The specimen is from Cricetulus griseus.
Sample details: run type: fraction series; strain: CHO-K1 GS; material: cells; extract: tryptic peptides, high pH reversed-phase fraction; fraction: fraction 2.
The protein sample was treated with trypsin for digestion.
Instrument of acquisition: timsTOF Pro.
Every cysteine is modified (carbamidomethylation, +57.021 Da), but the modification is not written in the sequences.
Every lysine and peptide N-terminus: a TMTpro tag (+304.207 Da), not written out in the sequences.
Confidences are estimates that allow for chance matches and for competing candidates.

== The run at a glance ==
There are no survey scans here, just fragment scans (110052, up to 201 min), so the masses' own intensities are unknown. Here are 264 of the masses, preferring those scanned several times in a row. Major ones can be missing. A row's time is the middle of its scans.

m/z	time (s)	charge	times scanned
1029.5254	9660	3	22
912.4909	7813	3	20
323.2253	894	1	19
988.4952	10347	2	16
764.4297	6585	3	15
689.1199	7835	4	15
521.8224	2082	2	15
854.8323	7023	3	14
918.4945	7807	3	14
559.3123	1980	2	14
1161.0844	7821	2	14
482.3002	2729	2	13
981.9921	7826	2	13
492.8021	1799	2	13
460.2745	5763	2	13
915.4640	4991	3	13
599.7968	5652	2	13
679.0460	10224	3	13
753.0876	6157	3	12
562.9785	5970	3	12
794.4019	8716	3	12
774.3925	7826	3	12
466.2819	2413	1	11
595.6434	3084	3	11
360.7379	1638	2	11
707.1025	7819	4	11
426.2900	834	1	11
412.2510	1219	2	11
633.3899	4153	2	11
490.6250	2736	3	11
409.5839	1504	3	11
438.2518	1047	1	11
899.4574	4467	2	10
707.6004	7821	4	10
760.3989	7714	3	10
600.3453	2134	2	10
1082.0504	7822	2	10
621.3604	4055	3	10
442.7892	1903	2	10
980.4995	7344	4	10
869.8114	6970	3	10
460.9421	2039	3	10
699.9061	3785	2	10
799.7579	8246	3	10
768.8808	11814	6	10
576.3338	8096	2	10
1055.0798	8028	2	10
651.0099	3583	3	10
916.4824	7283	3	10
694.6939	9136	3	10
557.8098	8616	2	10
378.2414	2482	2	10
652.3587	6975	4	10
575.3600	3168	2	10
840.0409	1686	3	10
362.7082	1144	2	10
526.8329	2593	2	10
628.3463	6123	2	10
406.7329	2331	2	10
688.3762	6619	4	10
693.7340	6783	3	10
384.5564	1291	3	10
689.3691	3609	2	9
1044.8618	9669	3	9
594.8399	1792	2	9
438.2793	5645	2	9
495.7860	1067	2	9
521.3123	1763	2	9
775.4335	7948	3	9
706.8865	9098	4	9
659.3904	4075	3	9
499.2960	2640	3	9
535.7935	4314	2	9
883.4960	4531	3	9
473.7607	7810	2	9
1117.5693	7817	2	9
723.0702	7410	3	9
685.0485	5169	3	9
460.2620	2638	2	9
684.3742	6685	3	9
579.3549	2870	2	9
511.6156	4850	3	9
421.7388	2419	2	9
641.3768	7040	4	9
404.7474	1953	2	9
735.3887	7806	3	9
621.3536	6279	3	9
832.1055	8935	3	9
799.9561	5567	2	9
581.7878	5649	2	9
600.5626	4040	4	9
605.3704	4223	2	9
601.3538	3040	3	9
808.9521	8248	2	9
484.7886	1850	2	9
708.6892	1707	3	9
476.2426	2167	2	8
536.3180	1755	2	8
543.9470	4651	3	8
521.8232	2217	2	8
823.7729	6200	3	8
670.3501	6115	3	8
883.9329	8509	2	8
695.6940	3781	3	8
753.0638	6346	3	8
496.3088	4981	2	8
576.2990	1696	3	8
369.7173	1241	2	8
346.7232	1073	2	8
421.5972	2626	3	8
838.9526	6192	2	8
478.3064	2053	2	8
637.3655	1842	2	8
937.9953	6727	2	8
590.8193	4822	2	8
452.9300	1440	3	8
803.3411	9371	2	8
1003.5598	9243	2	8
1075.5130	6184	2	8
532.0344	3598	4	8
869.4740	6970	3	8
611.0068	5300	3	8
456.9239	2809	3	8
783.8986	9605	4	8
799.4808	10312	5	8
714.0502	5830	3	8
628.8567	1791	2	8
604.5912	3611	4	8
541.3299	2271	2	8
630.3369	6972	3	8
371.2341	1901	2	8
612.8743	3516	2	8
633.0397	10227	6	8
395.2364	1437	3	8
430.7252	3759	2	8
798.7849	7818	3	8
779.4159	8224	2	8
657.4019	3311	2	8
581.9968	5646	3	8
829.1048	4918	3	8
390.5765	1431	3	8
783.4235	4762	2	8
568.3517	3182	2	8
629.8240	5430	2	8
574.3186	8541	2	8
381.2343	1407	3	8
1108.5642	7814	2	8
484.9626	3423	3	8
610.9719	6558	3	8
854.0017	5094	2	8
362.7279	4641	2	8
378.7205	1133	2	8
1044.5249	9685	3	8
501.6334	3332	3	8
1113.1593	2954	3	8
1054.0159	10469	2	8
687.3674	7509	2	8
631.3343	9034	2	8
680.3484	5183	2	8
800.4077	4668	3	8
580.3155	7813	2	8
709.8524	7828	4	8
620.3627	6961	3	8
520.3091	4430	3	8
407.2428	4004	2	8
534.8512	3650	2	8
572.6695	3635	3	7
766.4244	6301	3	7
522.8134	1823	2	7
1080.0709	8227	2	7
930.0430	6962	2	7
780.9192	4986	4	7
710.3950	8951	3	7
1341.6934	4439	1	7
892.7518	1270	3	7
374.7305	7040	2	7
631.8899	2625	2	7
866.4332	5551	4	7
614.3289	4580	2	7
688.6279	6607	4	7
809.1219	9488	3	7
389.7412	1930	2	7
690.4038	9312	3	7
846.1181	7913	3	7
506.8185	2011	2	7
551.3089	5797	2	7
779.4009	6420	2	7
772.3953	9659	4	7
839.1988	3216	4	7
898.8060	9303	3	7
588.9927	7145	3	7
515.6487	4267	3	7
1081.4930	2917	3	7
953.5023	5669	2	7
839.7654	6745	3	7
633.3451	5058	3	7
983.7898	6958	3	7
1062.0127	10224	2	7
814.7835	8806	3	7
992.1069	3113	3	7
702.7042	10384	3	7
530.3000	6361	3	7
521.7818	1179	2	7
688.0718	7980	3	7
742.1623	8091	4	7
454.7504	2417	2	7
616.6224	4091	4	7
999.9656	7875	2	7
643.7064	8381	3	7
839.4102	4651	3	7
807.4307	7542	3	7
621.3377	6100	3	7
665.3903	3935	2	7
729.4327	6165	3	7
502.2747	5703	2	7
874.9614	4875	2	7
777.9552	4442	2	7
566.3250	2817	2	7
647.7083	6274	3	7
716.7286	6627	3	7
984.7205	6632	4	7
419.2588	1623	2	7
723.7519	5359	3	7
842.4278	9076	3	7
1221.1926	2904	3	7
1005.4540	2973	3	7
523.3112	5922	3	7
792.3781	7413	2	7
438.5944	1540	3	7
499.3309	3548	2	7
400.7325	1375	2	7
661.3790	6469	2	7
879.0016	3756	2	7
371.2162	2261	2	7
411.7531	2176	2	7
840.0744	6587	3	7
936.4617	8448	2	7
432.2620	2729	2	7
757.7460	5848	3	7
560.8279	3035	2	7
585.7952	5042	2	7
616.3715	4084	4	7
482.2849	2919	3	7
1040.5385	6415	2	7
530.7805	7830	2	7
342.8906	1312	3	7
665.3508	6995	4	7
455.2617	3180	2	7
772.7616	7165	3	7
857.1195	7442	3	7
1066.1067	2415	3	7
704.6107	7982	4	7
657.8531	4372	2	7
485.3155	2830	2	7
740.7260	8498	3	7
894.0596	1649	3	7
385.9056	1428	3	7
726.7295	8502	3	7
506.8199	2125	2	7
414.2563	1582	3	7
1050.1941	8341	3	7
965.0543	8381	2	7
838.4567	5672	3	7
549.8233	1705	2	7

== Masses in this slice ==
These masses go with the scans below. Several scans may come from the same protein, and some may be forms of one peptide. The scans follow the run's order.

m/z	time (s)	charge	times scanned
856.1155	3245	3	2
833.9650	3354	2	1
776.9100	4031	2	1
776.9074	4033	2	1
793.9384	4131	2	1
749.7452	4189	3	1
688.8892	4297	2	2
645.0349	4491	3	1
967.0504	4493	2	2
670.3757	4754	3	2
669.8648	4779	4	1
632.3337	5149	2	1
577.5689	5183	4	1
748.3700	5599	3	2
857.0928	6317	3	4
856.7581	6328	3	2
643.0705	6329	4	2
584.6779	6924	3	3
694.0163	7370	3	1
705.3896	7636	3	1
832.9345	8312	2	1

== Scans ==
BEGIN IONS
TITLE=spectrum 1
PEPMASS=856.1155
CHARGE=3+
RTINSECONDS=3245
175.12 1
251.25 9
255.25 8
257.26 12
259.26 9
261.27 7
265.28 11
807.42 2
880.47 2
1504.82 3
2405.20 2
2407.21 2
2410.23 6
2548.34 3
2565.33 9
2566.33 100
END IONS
Peptide call: SSAQEPSAPGKAEASGEQAR (0.60)
Protein: Eukaryotic translation initiation factor 3 subunit B (Eif3b, A0A3L7HQ14), if the peptide is right
Marked peaks: p (2566.33) | y12 (1504.82) | b5 (807.42) | y15^2 (880.47) | y1 (175.12)

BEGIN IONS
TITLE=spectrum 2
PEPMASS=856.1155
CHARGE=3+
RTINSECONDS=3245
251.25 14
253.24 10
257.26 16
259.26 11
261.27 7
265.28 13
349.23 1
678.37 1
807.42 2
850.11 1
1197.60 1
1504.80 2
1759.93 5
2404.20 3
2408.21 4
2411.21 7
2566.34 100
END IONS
Peptide call: SSAQEPSAPGKAEASGEQAR (0.60)
Protein: Eukaryotic translation initiation factor 3 subunit B (Eif3b, A0A3L7HQ14), if the peptide is right
Marked peaks: p (2566.34) | y15 (1759.93) | y12 (1504.80) | b5 (807.42) | p-H2O^3 (850.11) | b4 (678.37)

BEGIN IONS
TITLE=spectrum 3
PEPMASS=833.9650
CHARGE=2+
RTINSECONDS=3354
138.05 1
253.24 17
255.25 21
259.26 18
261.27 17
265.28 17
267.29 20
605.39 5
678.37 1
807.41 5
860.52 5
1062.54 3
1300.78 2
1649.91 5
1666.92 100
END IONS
Peptide call: SSAQEPSAPGK (0.90)
Protein: Eukaryotic translation initiation factor 3 subunit B (Eif3b, A0A3L7HQ14)
Marked peaks: p (1666.92) | y6 (860.52) | y3 (605.39) | b5 (807.41) | b8 (1062.54) | b4 (678.37)

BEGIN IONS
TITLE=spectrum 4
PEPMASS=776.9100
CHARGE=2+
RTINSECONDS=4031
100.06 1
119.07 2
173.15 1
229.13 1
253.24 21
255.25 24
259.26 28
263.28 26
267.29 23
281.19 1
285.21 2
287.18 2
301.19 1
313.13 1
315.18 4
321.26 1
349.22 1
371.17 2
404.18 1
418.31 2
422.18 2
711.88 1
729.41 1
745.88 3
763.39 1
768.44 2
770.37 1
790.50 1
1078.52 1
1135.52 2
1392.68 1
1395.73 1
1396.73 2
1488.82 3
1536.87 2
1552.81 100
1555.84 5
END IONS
Peptide call: IGTGGQVVDCSR (0.60)
Protein: E3 ubiquitin-protein ligase (Smurf2, A0A9J7GE19), if the peptide is right
Marked peaks: p (1552.81) | y3 (422.18) | y11 (1135.52) | y3-H2O (404.18)

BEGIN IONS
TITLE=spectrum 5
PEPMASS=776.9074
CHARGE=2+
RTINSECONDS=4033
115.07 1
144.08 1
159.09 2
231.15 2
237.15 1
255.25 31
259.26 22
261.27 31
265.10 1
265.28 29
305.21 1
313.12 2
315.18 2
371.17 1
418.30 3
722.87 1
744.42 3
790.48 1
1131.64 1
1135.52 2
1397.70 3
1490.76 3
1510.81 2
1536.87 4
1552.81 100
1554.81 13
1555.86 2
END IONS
Peptide call: IGTGGQVVDCSR (0.60)
Protein: E3 ubiquitin-protein ligase (Smurf2, A0A9J7GE19), if the peptide is right
Marked peaks: p (1552.81) | b1 (418.30) | y11 (1135.52) | tag ion (305.21) | b9 (1131.64)

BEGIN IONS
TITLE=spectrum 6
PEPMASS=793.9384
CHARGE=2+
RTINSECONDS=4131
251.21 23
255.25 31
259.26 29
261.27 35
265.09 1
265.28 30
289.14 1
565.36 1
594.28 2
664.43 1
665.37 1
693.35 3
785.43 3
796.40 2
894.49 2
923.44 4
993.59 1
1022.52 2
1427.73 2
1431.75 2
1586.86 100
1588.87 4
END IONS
Peptide call: CEVTEVNK (0.90)
Protein: Activator of 90 kDa heat shock protein ATPase homolog 1 (Ahsa1, G3H638)
Marked peaks: p (1586.86) | b5 (923.44) | b3 (693.35) | p-NH3^2 (785.43) | b6 (1022.52) | b2 (594.28) | y6 (993.59) | y2 (565.36) | y3 (664.43) | a3 (665.37)

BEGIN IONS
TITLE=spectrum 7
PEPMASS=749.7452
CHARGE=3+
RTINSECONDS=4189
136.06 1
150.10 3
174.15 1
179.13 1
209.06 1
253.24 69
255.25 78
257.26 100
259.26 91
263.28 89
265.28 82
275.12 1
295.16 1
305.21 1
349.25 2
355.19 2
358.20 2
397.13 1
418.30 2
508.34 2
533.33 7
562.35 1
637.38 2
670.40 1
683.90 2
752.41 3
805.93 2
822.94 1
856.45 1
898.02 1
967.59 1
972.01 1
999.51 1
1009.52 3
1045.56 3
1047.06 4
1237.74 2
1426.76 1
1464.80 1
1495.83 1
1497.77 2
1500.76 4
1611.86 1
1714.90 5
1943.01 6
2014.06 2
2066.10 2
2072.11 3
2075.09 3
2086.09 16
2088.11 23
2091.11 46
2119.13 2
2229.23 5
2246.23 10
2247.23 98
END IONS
Peptide call: IDASKNEEDEGK (0.90)
Protein: Heterogeneous nuclear ribonucleoprotein D (Hnrnpd, A0A8C2MBW6)
Marked peaks: p (2247.23) | b2 (533.33) | y10 (1714.90) | y4 (752.41) | b6 (1237.74) | b9^2 (805.93) | b7^2 (683.90) | y2 (508.34) | y3 (637.38) | b1 (418.30) | b8 (1495.83) | b5^2 (562.35) | tag ion (305.21)

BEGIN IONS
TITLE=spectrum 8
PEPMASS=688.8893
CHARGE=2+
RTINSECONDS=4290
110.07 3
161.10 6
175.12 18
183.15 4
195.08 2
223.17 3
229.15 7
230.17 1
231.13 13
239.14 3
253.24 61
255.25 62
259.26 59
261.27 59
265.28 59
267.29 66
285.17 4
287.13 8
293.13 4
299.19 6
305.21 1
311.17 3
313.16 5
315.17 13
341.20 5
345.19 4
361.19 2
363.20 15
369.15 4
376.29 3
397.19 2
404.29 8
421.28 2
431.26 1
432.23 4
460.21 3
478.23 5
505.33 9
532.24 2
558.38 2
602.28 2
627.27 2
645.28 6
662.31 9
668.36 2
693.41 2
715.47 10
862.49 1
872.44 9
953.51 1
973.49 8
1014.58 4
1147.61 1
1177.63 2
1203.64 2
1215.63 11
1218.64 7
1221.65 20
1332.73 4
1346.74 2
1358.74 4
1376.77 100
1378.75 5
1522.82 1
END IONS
Peptide call: VTPIPSDSTR (0.80)
Protein: Small ribosomal subunit protein uS11 (RPS14, P62265), if the peptide is right
Marked peaks: p (1376.77) | y1 (175.12) | y3 (363.20) | b4 (715.47) | y8 (872.44) | b2 (505.33) | y6 (662.31) | b1 (404.29) | y9 (973.49) | y6-NH3 (645.28) | y4 (478.23) | y3-H2O (345.19) | b7 (1014.58) | y4-H2O (460.21) | a1 (376.29) | tag ion (305.21)

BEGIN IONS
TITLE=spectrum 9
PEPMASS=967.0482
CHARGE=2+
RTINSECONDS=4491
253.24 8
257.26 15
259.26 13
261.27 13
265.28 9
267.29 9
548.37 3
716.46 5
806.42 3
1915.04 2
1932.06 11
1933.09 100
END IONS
Peptide call: GESVEPVSQPAPK (0.90)
Protein: Activator of 90 kDa heat shock protein ATPase homolog 1 (Ahsa1, G3H638)
Marked peaks: p (1933.09) | y4 (716.46) | y2 (548.37) | b5 (806.42)

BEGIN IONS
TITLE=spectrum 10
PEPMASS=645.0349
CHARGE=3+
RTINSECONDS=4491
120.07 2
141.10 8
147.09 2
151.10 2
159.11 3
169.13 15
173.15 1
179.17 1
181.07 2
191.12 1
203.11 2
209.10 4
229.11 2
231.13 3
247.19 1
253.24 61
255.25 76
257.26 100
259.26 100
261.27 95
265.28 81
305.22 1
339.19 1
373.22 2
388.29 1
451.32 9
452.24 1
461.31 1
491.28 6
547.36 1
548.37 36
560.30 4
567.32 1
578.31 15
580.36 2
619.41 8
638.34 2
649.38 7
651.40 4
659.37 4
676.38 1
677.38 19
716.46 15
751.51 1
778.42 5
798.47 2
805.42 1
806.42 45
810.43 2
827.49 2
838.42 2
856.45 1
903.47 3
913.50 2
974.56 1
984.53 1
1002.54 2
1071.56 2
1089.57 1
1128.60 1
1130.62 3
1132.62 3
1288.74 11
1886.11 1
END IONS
The same neutral mass as scan 9, in a different charge state and at about the same time. Shared peaks include scan 9's b5, y2 and y4.
Peptide call: GESVEPVSQPAPK (0.99)
Protein: Activator of 90 kDa heat shock protein ATPase homolog 1 (Ahsa1, G3H638)
Marked peaks: b5 (806.42) | y2 (548.37) | b4 (677.38) | b3 (578.31) | y4 (716.46) | y1 (451.32) | y3 (619.41) | a4 (649.38) | b2 (491.28) | a5 (778.42) | b4-H2O (659.37) | b3-H2O (560.30) | b6 (903.47) | b7 (1002.54) | y5-NH3 (827.49) | b8-H2O (1071.56) | b8 (1089.57) | tag ion (305.22) | b7-H2O (984.53)

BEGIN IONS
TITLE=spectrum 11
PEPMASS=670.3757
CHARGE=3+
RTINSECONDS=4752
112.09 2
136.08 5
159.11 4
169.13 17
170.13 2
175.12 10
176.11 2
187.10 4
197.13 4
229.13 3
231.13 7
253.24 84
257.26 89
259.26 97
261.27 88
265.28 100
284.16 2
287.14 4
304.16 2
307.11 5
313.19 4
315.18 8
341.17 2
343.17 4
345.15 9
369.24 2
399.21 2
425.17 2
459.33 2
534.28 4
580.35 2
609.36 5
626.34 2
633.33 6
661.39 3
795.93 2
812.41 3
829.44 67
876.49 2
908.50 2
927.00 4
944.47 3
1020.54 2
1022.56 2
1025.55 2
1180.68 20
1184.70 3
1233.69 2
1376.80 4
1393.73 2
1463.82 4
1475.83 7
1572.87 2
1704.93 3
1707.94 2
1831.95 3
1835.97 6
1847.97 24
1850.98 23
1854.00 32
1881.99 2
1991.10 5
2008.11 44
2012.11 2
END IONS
Peptide call: NDVKDPVSIEER (0.99)
Protein: Eukaryotic translation initiation factor 3 subunit B (Eif3b, A0A3L7HQ14)
Marked peaks: y7 (829.44) | b5 (1180.68) | y1 (175.12) | y10 (1475.83) | b7 (1376.80) | y2-NH3 (287.14) | b8 (1463.82) | b2 (534.28) | y7-NH3 (812.41) | y8 (944.47) | immonium R-NH3 (112.09) | y11^2 (795.93) | y2 (304.16) | y11-H2O (1572.87)

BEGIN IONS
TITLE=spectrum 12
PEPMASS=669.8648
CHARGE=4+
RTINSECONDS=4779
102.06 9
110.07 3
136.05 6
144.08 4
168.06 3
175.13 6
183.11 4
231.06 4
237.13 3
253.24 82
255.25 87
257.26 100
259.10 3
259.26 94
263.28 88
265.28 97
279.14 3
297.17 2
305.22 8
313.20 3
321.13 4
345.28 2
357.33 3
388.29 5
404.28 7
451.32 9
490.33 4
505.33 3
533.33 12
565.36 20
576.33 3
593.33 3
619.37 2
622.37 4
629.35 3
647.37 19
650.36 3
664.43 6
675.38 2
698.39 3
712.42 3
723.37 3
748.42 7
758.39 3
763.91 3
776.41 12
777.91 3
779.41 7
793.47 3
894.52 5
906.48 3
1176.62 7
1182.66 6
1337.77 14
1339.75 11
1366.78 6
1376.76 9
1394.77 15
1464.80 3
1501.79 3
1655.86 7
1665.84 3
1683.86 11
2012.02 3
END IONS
Relative to scan 6, the neutral mass is about 1089.57 Da heavier. Shared peaks include that scan's y2 and y3. Shifted by that mass: scan 6's b2 to 1683.86 (b9 here).
Peptide call: VENEEGKCEVTEVNK (0.99)
Protein: Activator of 90 kDa heat shock protein ATPase homolog 1 (Ahsa1, G3H638)
Marked peaks: y2 (565.36) | b3 (647.37) | b7 (1394.77) | b4 (776.41) | b2 (533.33) | b9 (1683.86) | immonium E (102.06) | b7-H2O (1376.76) | y1 (451.32) | tag ion (305.22) | b1 (404.28) | a4 (748.42) | a9 (1655.86) | y3 (664.43) | a7 (1366.78) | y5 (894.52) | y4 (793.47) | b8^2 (777.91) | b9-H2O (1665.84) | a2 (505.33) | b3-H2O (629.35) | y14^3 (758.39) | a3 (619.37)

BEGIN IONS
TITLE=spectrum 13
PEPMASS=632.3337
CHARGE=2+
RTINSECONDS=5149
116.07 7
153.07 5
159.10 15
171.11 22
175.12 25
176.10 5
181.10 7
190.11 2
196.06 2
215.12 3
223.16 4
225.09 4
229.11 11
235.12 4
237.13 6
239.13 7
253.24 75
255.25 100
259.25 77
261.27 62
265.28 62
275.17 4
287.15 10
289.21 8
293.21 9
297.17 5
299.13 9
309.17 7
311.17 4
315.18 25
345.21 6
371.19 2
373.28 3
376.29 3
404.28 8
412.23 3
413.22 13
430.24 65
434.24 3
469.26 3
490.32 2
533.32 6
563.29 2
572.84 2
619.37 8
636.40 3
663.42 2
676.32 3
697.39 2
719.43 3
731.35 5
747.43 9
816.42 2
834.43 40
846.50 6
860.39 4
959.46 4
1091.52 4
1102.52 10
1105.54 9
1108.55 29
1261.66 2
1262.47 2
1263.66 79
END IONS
Peptide call: VEWDPTGR (0.95)
Protein: Eukaryotic translation initiation factor 3 subunit B (Eif3b, A0A3L7HQ14)
Marked peaks: p (1263.66) | y4 (430.24) | b4 (834.43) | y3-H2O (315.18) | y1 (175.12) | y4-NH3 (413.22) | b1 (404.28) | b2 (533.32) | y6 (731.35) | y7 (860.39) | y4-H2O (412.23) | y2-NH3 (215.12) | a1 (376.29) | b4-H2O (816.42)

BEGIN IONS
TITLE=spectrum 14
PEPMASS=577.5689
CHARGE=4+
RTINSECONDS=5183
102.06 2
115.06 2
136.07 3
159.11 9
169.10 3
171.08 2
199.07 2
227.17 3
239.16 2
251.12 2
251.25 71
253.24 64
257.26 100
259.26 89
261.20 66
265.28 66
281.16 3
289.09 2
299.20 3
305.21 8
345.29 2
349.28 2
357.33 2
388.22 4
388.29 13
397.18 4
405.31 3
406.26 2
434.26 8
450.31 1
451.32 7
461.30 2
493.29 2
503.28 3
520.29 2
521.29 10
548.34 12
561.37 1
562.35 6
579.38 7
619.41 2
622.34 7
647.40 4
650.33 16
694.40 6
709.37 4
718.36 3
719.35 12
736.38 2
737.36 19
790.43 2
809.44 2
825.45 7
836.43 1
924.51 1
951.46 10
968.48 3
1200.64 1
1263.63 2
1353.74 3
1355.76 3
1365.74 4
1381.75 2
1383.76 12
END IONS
Peptide call: ESESVDKVMDQK (0.99)
Protein: Heterogeneous nuclear ribonucleoprotein D (Hnrnpd, A0A8C2MBW6)
Marked peaks: b4 (737.36) | b3 (650.33) | b4-H2O (719.35) | b7 (1383.76) | b2 (521.29) | b6 (951.46) | tag ion (305.21) | b1 (434.26) | y4 (825.45) | y1 (451.32) | y2 (579.38) | a3 (622.34) | y3 (694.40) | y2-NH3 (562.35) | a4 (709.37) | b7-H2O (1365.74) | b2-H2O (503.28) | a7 (1355.76) | immonium E (102.06) | a1 (406.26) | a2 (493.29) | y5 (924.51) | y2-H2O (561.37) | b5 (836.43)

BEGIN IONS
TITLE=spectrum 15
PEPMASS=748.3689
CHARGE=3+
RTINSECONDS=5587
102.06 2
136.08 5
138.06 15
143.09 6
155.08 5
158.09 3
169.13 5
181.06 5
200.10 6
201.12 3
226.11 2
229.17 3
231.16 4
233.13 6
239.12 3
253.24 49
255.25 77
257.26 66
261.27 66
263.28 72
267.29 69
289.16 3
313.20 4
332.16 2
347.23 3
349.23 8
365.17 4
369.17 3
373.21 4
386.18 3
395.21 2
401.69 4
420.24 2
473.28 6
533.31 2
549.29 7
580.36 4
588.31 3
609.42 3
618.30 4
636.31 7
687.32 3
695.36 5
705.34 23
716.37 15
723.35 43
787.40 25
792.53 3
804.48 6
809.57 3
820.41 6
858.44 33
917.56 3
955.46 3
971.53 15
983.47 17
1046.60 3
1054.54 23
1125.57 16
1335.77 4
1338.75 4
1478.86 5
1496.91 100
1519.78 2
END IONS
Peptide call: DESSPYAAM(ox)LAAQDVAQR (0.99)
Protein: Small ribosomal subunit protein uS11 (RPS14, P62265)
Marked peaks: b4 (723.35) | y8 (858.44) | y7 (787.40) | b4-H2O (705.34) | b6 (983.47) | y9 (971.53) | y6 (716.37) | b2 (549.29) | b3 (636.31) | b5 (820.41) | y4 (473.28) | immonium Y (136.08) | a4 (695.36) | b3-H2O (618.30) | y1-NH3 (158.09) | y5 (588.31) | b1 (420.24) | int(PYA) (332.16) | immonium E (102.06)

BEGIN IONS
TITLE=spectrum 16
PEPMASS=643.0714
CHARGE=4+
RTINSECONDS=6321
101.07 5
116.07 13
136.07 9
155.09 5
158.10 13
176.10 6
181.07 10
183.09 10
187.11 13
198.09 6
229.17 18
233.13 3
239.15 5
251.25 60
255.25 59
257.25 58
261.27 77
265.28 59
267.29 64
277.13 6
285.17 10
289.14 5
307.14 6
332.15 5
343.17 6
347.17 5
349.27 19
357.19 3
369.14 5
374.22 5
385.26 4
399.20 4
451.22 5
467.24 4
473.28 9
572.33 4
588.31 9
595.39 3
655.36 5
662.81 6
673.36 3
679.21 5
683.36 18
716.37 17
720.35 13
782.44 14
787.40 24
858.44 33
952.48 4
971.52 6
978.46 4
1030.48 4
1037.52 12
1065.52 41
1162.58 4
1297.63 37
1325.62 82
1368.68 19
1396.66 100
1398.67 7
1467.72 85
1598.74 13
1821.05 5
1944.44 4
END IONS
Compared with scan 15, the neutral mass is about 326.17 Da heavier. Recurring here: scan 15's y4, y5, y6, y7, y8 and y9.
Peptide call: ADRDESSPYAAMLAAQDVAQR (0.99)
Protein: Small ribosomal subunit protein uS11 (RPS14, P62265)
Marked peaks: b10 (1396.66) | b9 (1325.62) | a9 (1297.63) | y8 (858.44) | y7 (787.40) | y6 (716.37) | b12 (1598.74) | y4 (473.28) | y5 (588.31) | immonium Y (136.07) | y9 (971.52) | y3 (374.22) | immonium Q (101.07)

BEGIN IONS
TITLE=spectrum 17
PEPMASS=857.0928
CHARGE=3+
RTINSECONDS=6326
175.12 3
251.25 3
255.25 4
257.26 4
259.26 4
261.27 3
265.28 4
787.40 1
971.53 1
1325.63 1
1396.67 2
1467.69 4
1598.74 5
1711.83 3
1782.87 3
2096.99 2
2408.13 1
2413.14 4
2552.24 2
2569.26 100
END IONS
The same neutral mass as scan 16, in a different charge state and at about the same time. Recurring here: that scan's b9, b10, b12, y7 and y9.
Peptide call: ADRDESSPYAAMLAAQDVAQR (0.90)
Protein: Small ribosomal subunit protein uS11 (RPS14, P62265)
Marked peaks: p (2569.26) | b12 (1598.74) | b13 (1711.83) | b14 (1782.87) | y1 (175.12) | b10 (1396.67) | b17 (2096.99) | y7 (787.40) | y9 (971.53) | b9 (1325.63)

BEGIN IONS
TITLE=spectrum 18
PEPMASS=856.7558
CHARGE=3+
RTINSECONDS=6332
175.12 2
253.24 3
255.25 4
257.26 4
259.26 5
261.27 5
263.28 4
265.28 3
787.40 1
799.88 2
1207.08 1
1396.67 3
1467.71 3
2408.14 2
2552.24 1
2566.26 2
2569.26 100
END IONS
Peptide call: ADRDESSPYAAM(ox)LAAQDVAQ(-nh3)R (0.15); alternatively ADRDESSPYAAM(ox)LAAQ(-nh3)DVAQR (0.15)
Positional isomers that this scan does not fully resolve.
Protein: Small ribosomal subunit protein uS11 (RPS14, P62265), if the peptide is right
Marked peaks under the best match: b11 (1467.71) | b10 (1396.67) | y1 (175.12)

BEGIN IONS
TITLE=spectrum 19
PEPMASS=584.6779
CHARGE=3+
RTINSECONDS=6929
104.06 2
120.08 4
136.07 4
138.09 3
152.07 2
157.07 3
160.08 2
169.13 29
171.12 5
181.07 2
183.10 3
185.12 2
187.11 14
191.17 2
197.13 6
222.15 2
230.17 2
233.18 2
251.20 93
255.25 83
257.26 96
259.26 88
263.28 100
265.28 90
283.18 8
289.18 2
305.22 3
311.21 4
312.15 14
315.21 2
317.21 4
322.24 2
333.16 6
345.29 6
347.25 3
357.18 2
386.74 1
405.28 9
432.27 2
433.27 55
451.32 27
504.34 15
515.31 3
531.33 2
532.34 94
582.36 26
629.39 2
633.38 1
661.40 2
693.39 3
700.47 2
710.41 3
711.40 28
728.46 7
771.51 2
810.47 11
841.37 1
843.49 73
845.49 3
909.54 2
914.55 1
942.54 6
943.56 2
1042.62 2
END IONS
Peptide call: QVPVDVVEMK (0.99)
Protein: Eukaryotic translation initiation factor 3 subunit B (Eif3b, A0A3L7HQ14)
Marked peaks: b2 (532.34) | b5 (843.49) | b1 (433.27) | y3 (711.40) | y1 (451.32) | y2 (582.36) | a2 (504.34) | int(PVD) (312.15) | y4 (810.47) | a1 (405.28) | b4 (728.46) | b2-NH3 (515.31) | tag ion (305.22) | y3-H2O (693.39) | y5 (909.54) | b3 (629.39)

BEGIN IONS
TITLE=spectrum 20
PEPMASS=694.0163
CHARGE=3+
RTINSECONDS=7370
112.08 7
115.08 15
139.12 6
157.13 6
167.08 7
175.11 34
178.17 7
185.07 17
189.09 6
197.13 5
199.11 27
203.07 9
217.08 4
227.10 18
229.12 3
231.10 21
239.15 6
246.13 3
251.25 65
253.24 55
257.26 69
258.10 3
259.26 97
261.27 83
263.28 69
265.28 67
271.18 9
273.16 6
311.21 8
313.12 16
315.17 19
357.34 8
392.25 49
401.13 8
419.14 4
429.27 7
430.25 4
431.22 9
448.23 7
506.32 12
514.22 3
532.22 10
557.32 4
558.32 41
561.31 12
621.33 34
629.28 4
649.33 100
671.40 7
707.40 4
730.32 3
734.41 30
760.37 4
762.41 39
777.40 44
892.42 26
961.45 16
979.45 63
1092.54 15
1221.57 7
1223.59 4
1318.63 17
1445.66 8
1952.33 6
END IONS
Peptide call: SPCIPEISDSEICIR (0.99)
Protein: Proteasome assembly chaperone 2 (Psmg2, A0A9J7JG55)
Marked peaks: b3 (649.33) | y8 (979.45) | b1 (392.25) | y6 (777.40) | b4 (762.41) | a3 (621.33) | a4 (734.41) | y7 (892.42) | y11 (1318.63) | y8-H2O (961.45) | y9 (1092.54) | y4 (561.31) | y2-NH3 (271.18) | immonium R-NH3 (112.08) | y10 (1221.57) | y3 (448.23) | y6-NH3 (760.37)

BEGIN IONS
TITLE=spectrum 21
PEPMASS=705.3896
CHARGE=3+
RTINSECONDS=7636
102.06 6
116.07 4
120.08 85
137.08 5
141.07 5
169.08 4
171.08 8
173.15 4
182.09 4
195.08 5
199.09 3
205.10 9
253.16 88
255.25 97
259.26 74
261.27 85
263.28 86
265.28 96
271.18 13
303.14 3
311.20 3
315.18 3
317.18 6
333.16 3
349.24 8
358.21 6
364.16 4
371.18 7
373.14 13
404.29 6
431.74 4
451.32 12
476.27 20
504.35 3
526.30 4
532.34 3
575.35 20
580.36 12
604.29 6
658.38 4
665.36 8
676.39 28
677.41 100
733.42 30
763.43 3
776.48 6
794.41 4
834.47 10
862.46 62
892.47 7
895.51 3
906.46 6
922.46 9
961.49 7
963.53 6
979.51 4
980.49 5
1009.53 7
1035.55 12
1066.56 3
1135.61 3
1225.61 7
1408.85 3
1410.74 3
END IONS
Peptide call: GNVTGEFTDLVPEK (0.99)
Protein: Activator of 90 kDa heat shock protein ATPase homolog 1 (Ahsa1, G3H638)
Marked peaks: y3 (677.41) | immonium F (120.08) | b6 (862.46) | b5 (733.42) | b4 (676.39) | b2 (476.27) | b3 (575.35) | y1 (451.32) | y2 (580.36) | a6 (834.47) | b7 (1009.53) | b9 (1225.61) | y4 (776.48) | b4-H2O (658.38)

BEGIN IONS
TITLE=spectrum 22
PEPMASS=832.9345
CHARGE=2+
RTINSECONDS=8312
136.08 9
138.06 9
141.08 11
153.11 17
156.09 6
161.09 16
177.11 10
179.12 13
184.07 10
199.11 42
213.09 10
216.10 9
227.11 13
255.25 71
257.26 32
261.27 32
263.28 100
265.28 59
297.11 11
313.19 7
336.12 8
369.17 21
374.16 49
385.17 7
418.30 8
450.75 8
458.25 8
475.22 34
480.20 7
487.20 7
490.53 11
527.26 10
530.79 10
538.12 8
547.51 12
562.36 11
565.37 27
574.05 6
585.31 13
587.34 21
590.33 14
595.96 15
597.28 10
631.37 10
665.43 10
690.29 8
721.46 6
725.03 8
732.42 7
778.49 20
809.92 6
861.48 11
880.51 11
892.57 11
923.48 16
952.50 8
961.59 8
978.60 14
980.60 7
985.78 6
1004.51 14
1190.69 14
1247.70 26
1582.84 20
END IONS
Peptide call: IFVGGLSPDTPEE (0.75)
Protein: Heterogeneous nuclear ribonucleoprotein D (Hnrnpd, A0A8C2MBW6), if the peptide is right
Marked peaks: y3 (374.16) | b2 (565.37) | b5 (778.49) | b7 (978.60) | b9 (1190.69) | b1 (418.30) | b4 (721.46)

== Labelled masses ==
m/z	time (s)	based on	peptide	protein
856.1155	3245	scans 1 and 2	SSAQEPSAPGKAEASGEQAR (uncertain)	Eif3b, if the peptide is right
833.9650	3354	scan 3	SSAQEPSAPGK	Eif3b
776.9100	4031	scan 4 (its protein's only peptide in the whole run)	IGTGGQVVDCSR (uncertain)	Smurf2, if the peptide is right (rests on one peptide)
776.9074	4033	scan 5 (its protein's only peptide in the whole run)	IGTGGQVVDCSR (uncertain)	Smurf2, if the peptide is right (rests on one peptide)
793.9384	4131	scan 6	CEVTEVNK	Ahsa1
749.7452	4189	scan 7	IDASKNEEDEGK	Hnrnpd
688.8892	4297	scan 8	VTPIPSDSTR (uncertain)	RPS14, if the peptide is right
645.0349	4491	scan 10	GESVEPVSQPAPK	Ahsa1
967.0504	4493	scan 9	GESVEPVSQPAPK	Ahsa1
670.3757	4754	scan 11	NDVKDPVSIEER	Eif3b
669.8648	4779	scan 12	VENEEGKCEVTEVNK	Ahsa1
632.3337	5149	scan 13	VEWDPTGR	Eif3b
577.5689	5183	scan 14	ESESVDKVMDQK	Hnrnpd
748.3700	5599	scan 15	DESSPYAAM(ox)LAAQDVAQR	RPS14
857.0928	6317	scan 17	ADRDESSPYAAMLAAQDVAQR	RPS14
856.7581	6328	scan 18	ADRDESSPYAAM(ox)LAAQDVAQ(-nh3)R (only a guess)	RPS14, if the peptide is right
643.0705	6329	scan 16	ADRDESSPYAAMLAAQDVAQR	RPS14
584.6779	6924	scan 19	QVPVDVVEMK	Eif3b
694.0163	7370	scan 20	SPCIPEISDSEICIR	Psmg2
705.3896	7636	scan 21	GNVTGEFTDLVPEK	Ahsa1
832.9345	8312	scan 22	IFVGGLSPDTPEE (uncertain)	Hnrnpd, if the peptide is right

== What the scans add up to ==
- Scans 3, 11, 13 and 19: 4 peptides of Eukaryotic translation initiation factor 3 subunit B (Eif3b, A0A3L7HQ14). These scans cover residues 86-96, 308-319, 540-549 and 644-651 of its 801 residues. Scans 1 and 2 may belong here too.
- Scans 6, 9, 10, 12 and 21: 4 peptides of Activator of 90 kDa heat shock protein ATPase homolog 1 (Ahsa1, G3H638). These scans cover residues 49-63, 170-182 and 255-268 of its 338 residues.
- Scans 7 and 14: 2 peptides of Heterogeneous nuclear ribonucleoprotein D (Hnrnpd, A0A8C2MBW6). These scans cover residues 66-77 and 126-137 of its 334 residues. Scan 22 may belong here too.
- Scans 15, 16 and 17: 2 peptides of Small ribosomal subunit protein uS11 (RPS14, P62265). These scans cover residues 64-84 of its 151 residues. Scans 8 and 18 may belong here too.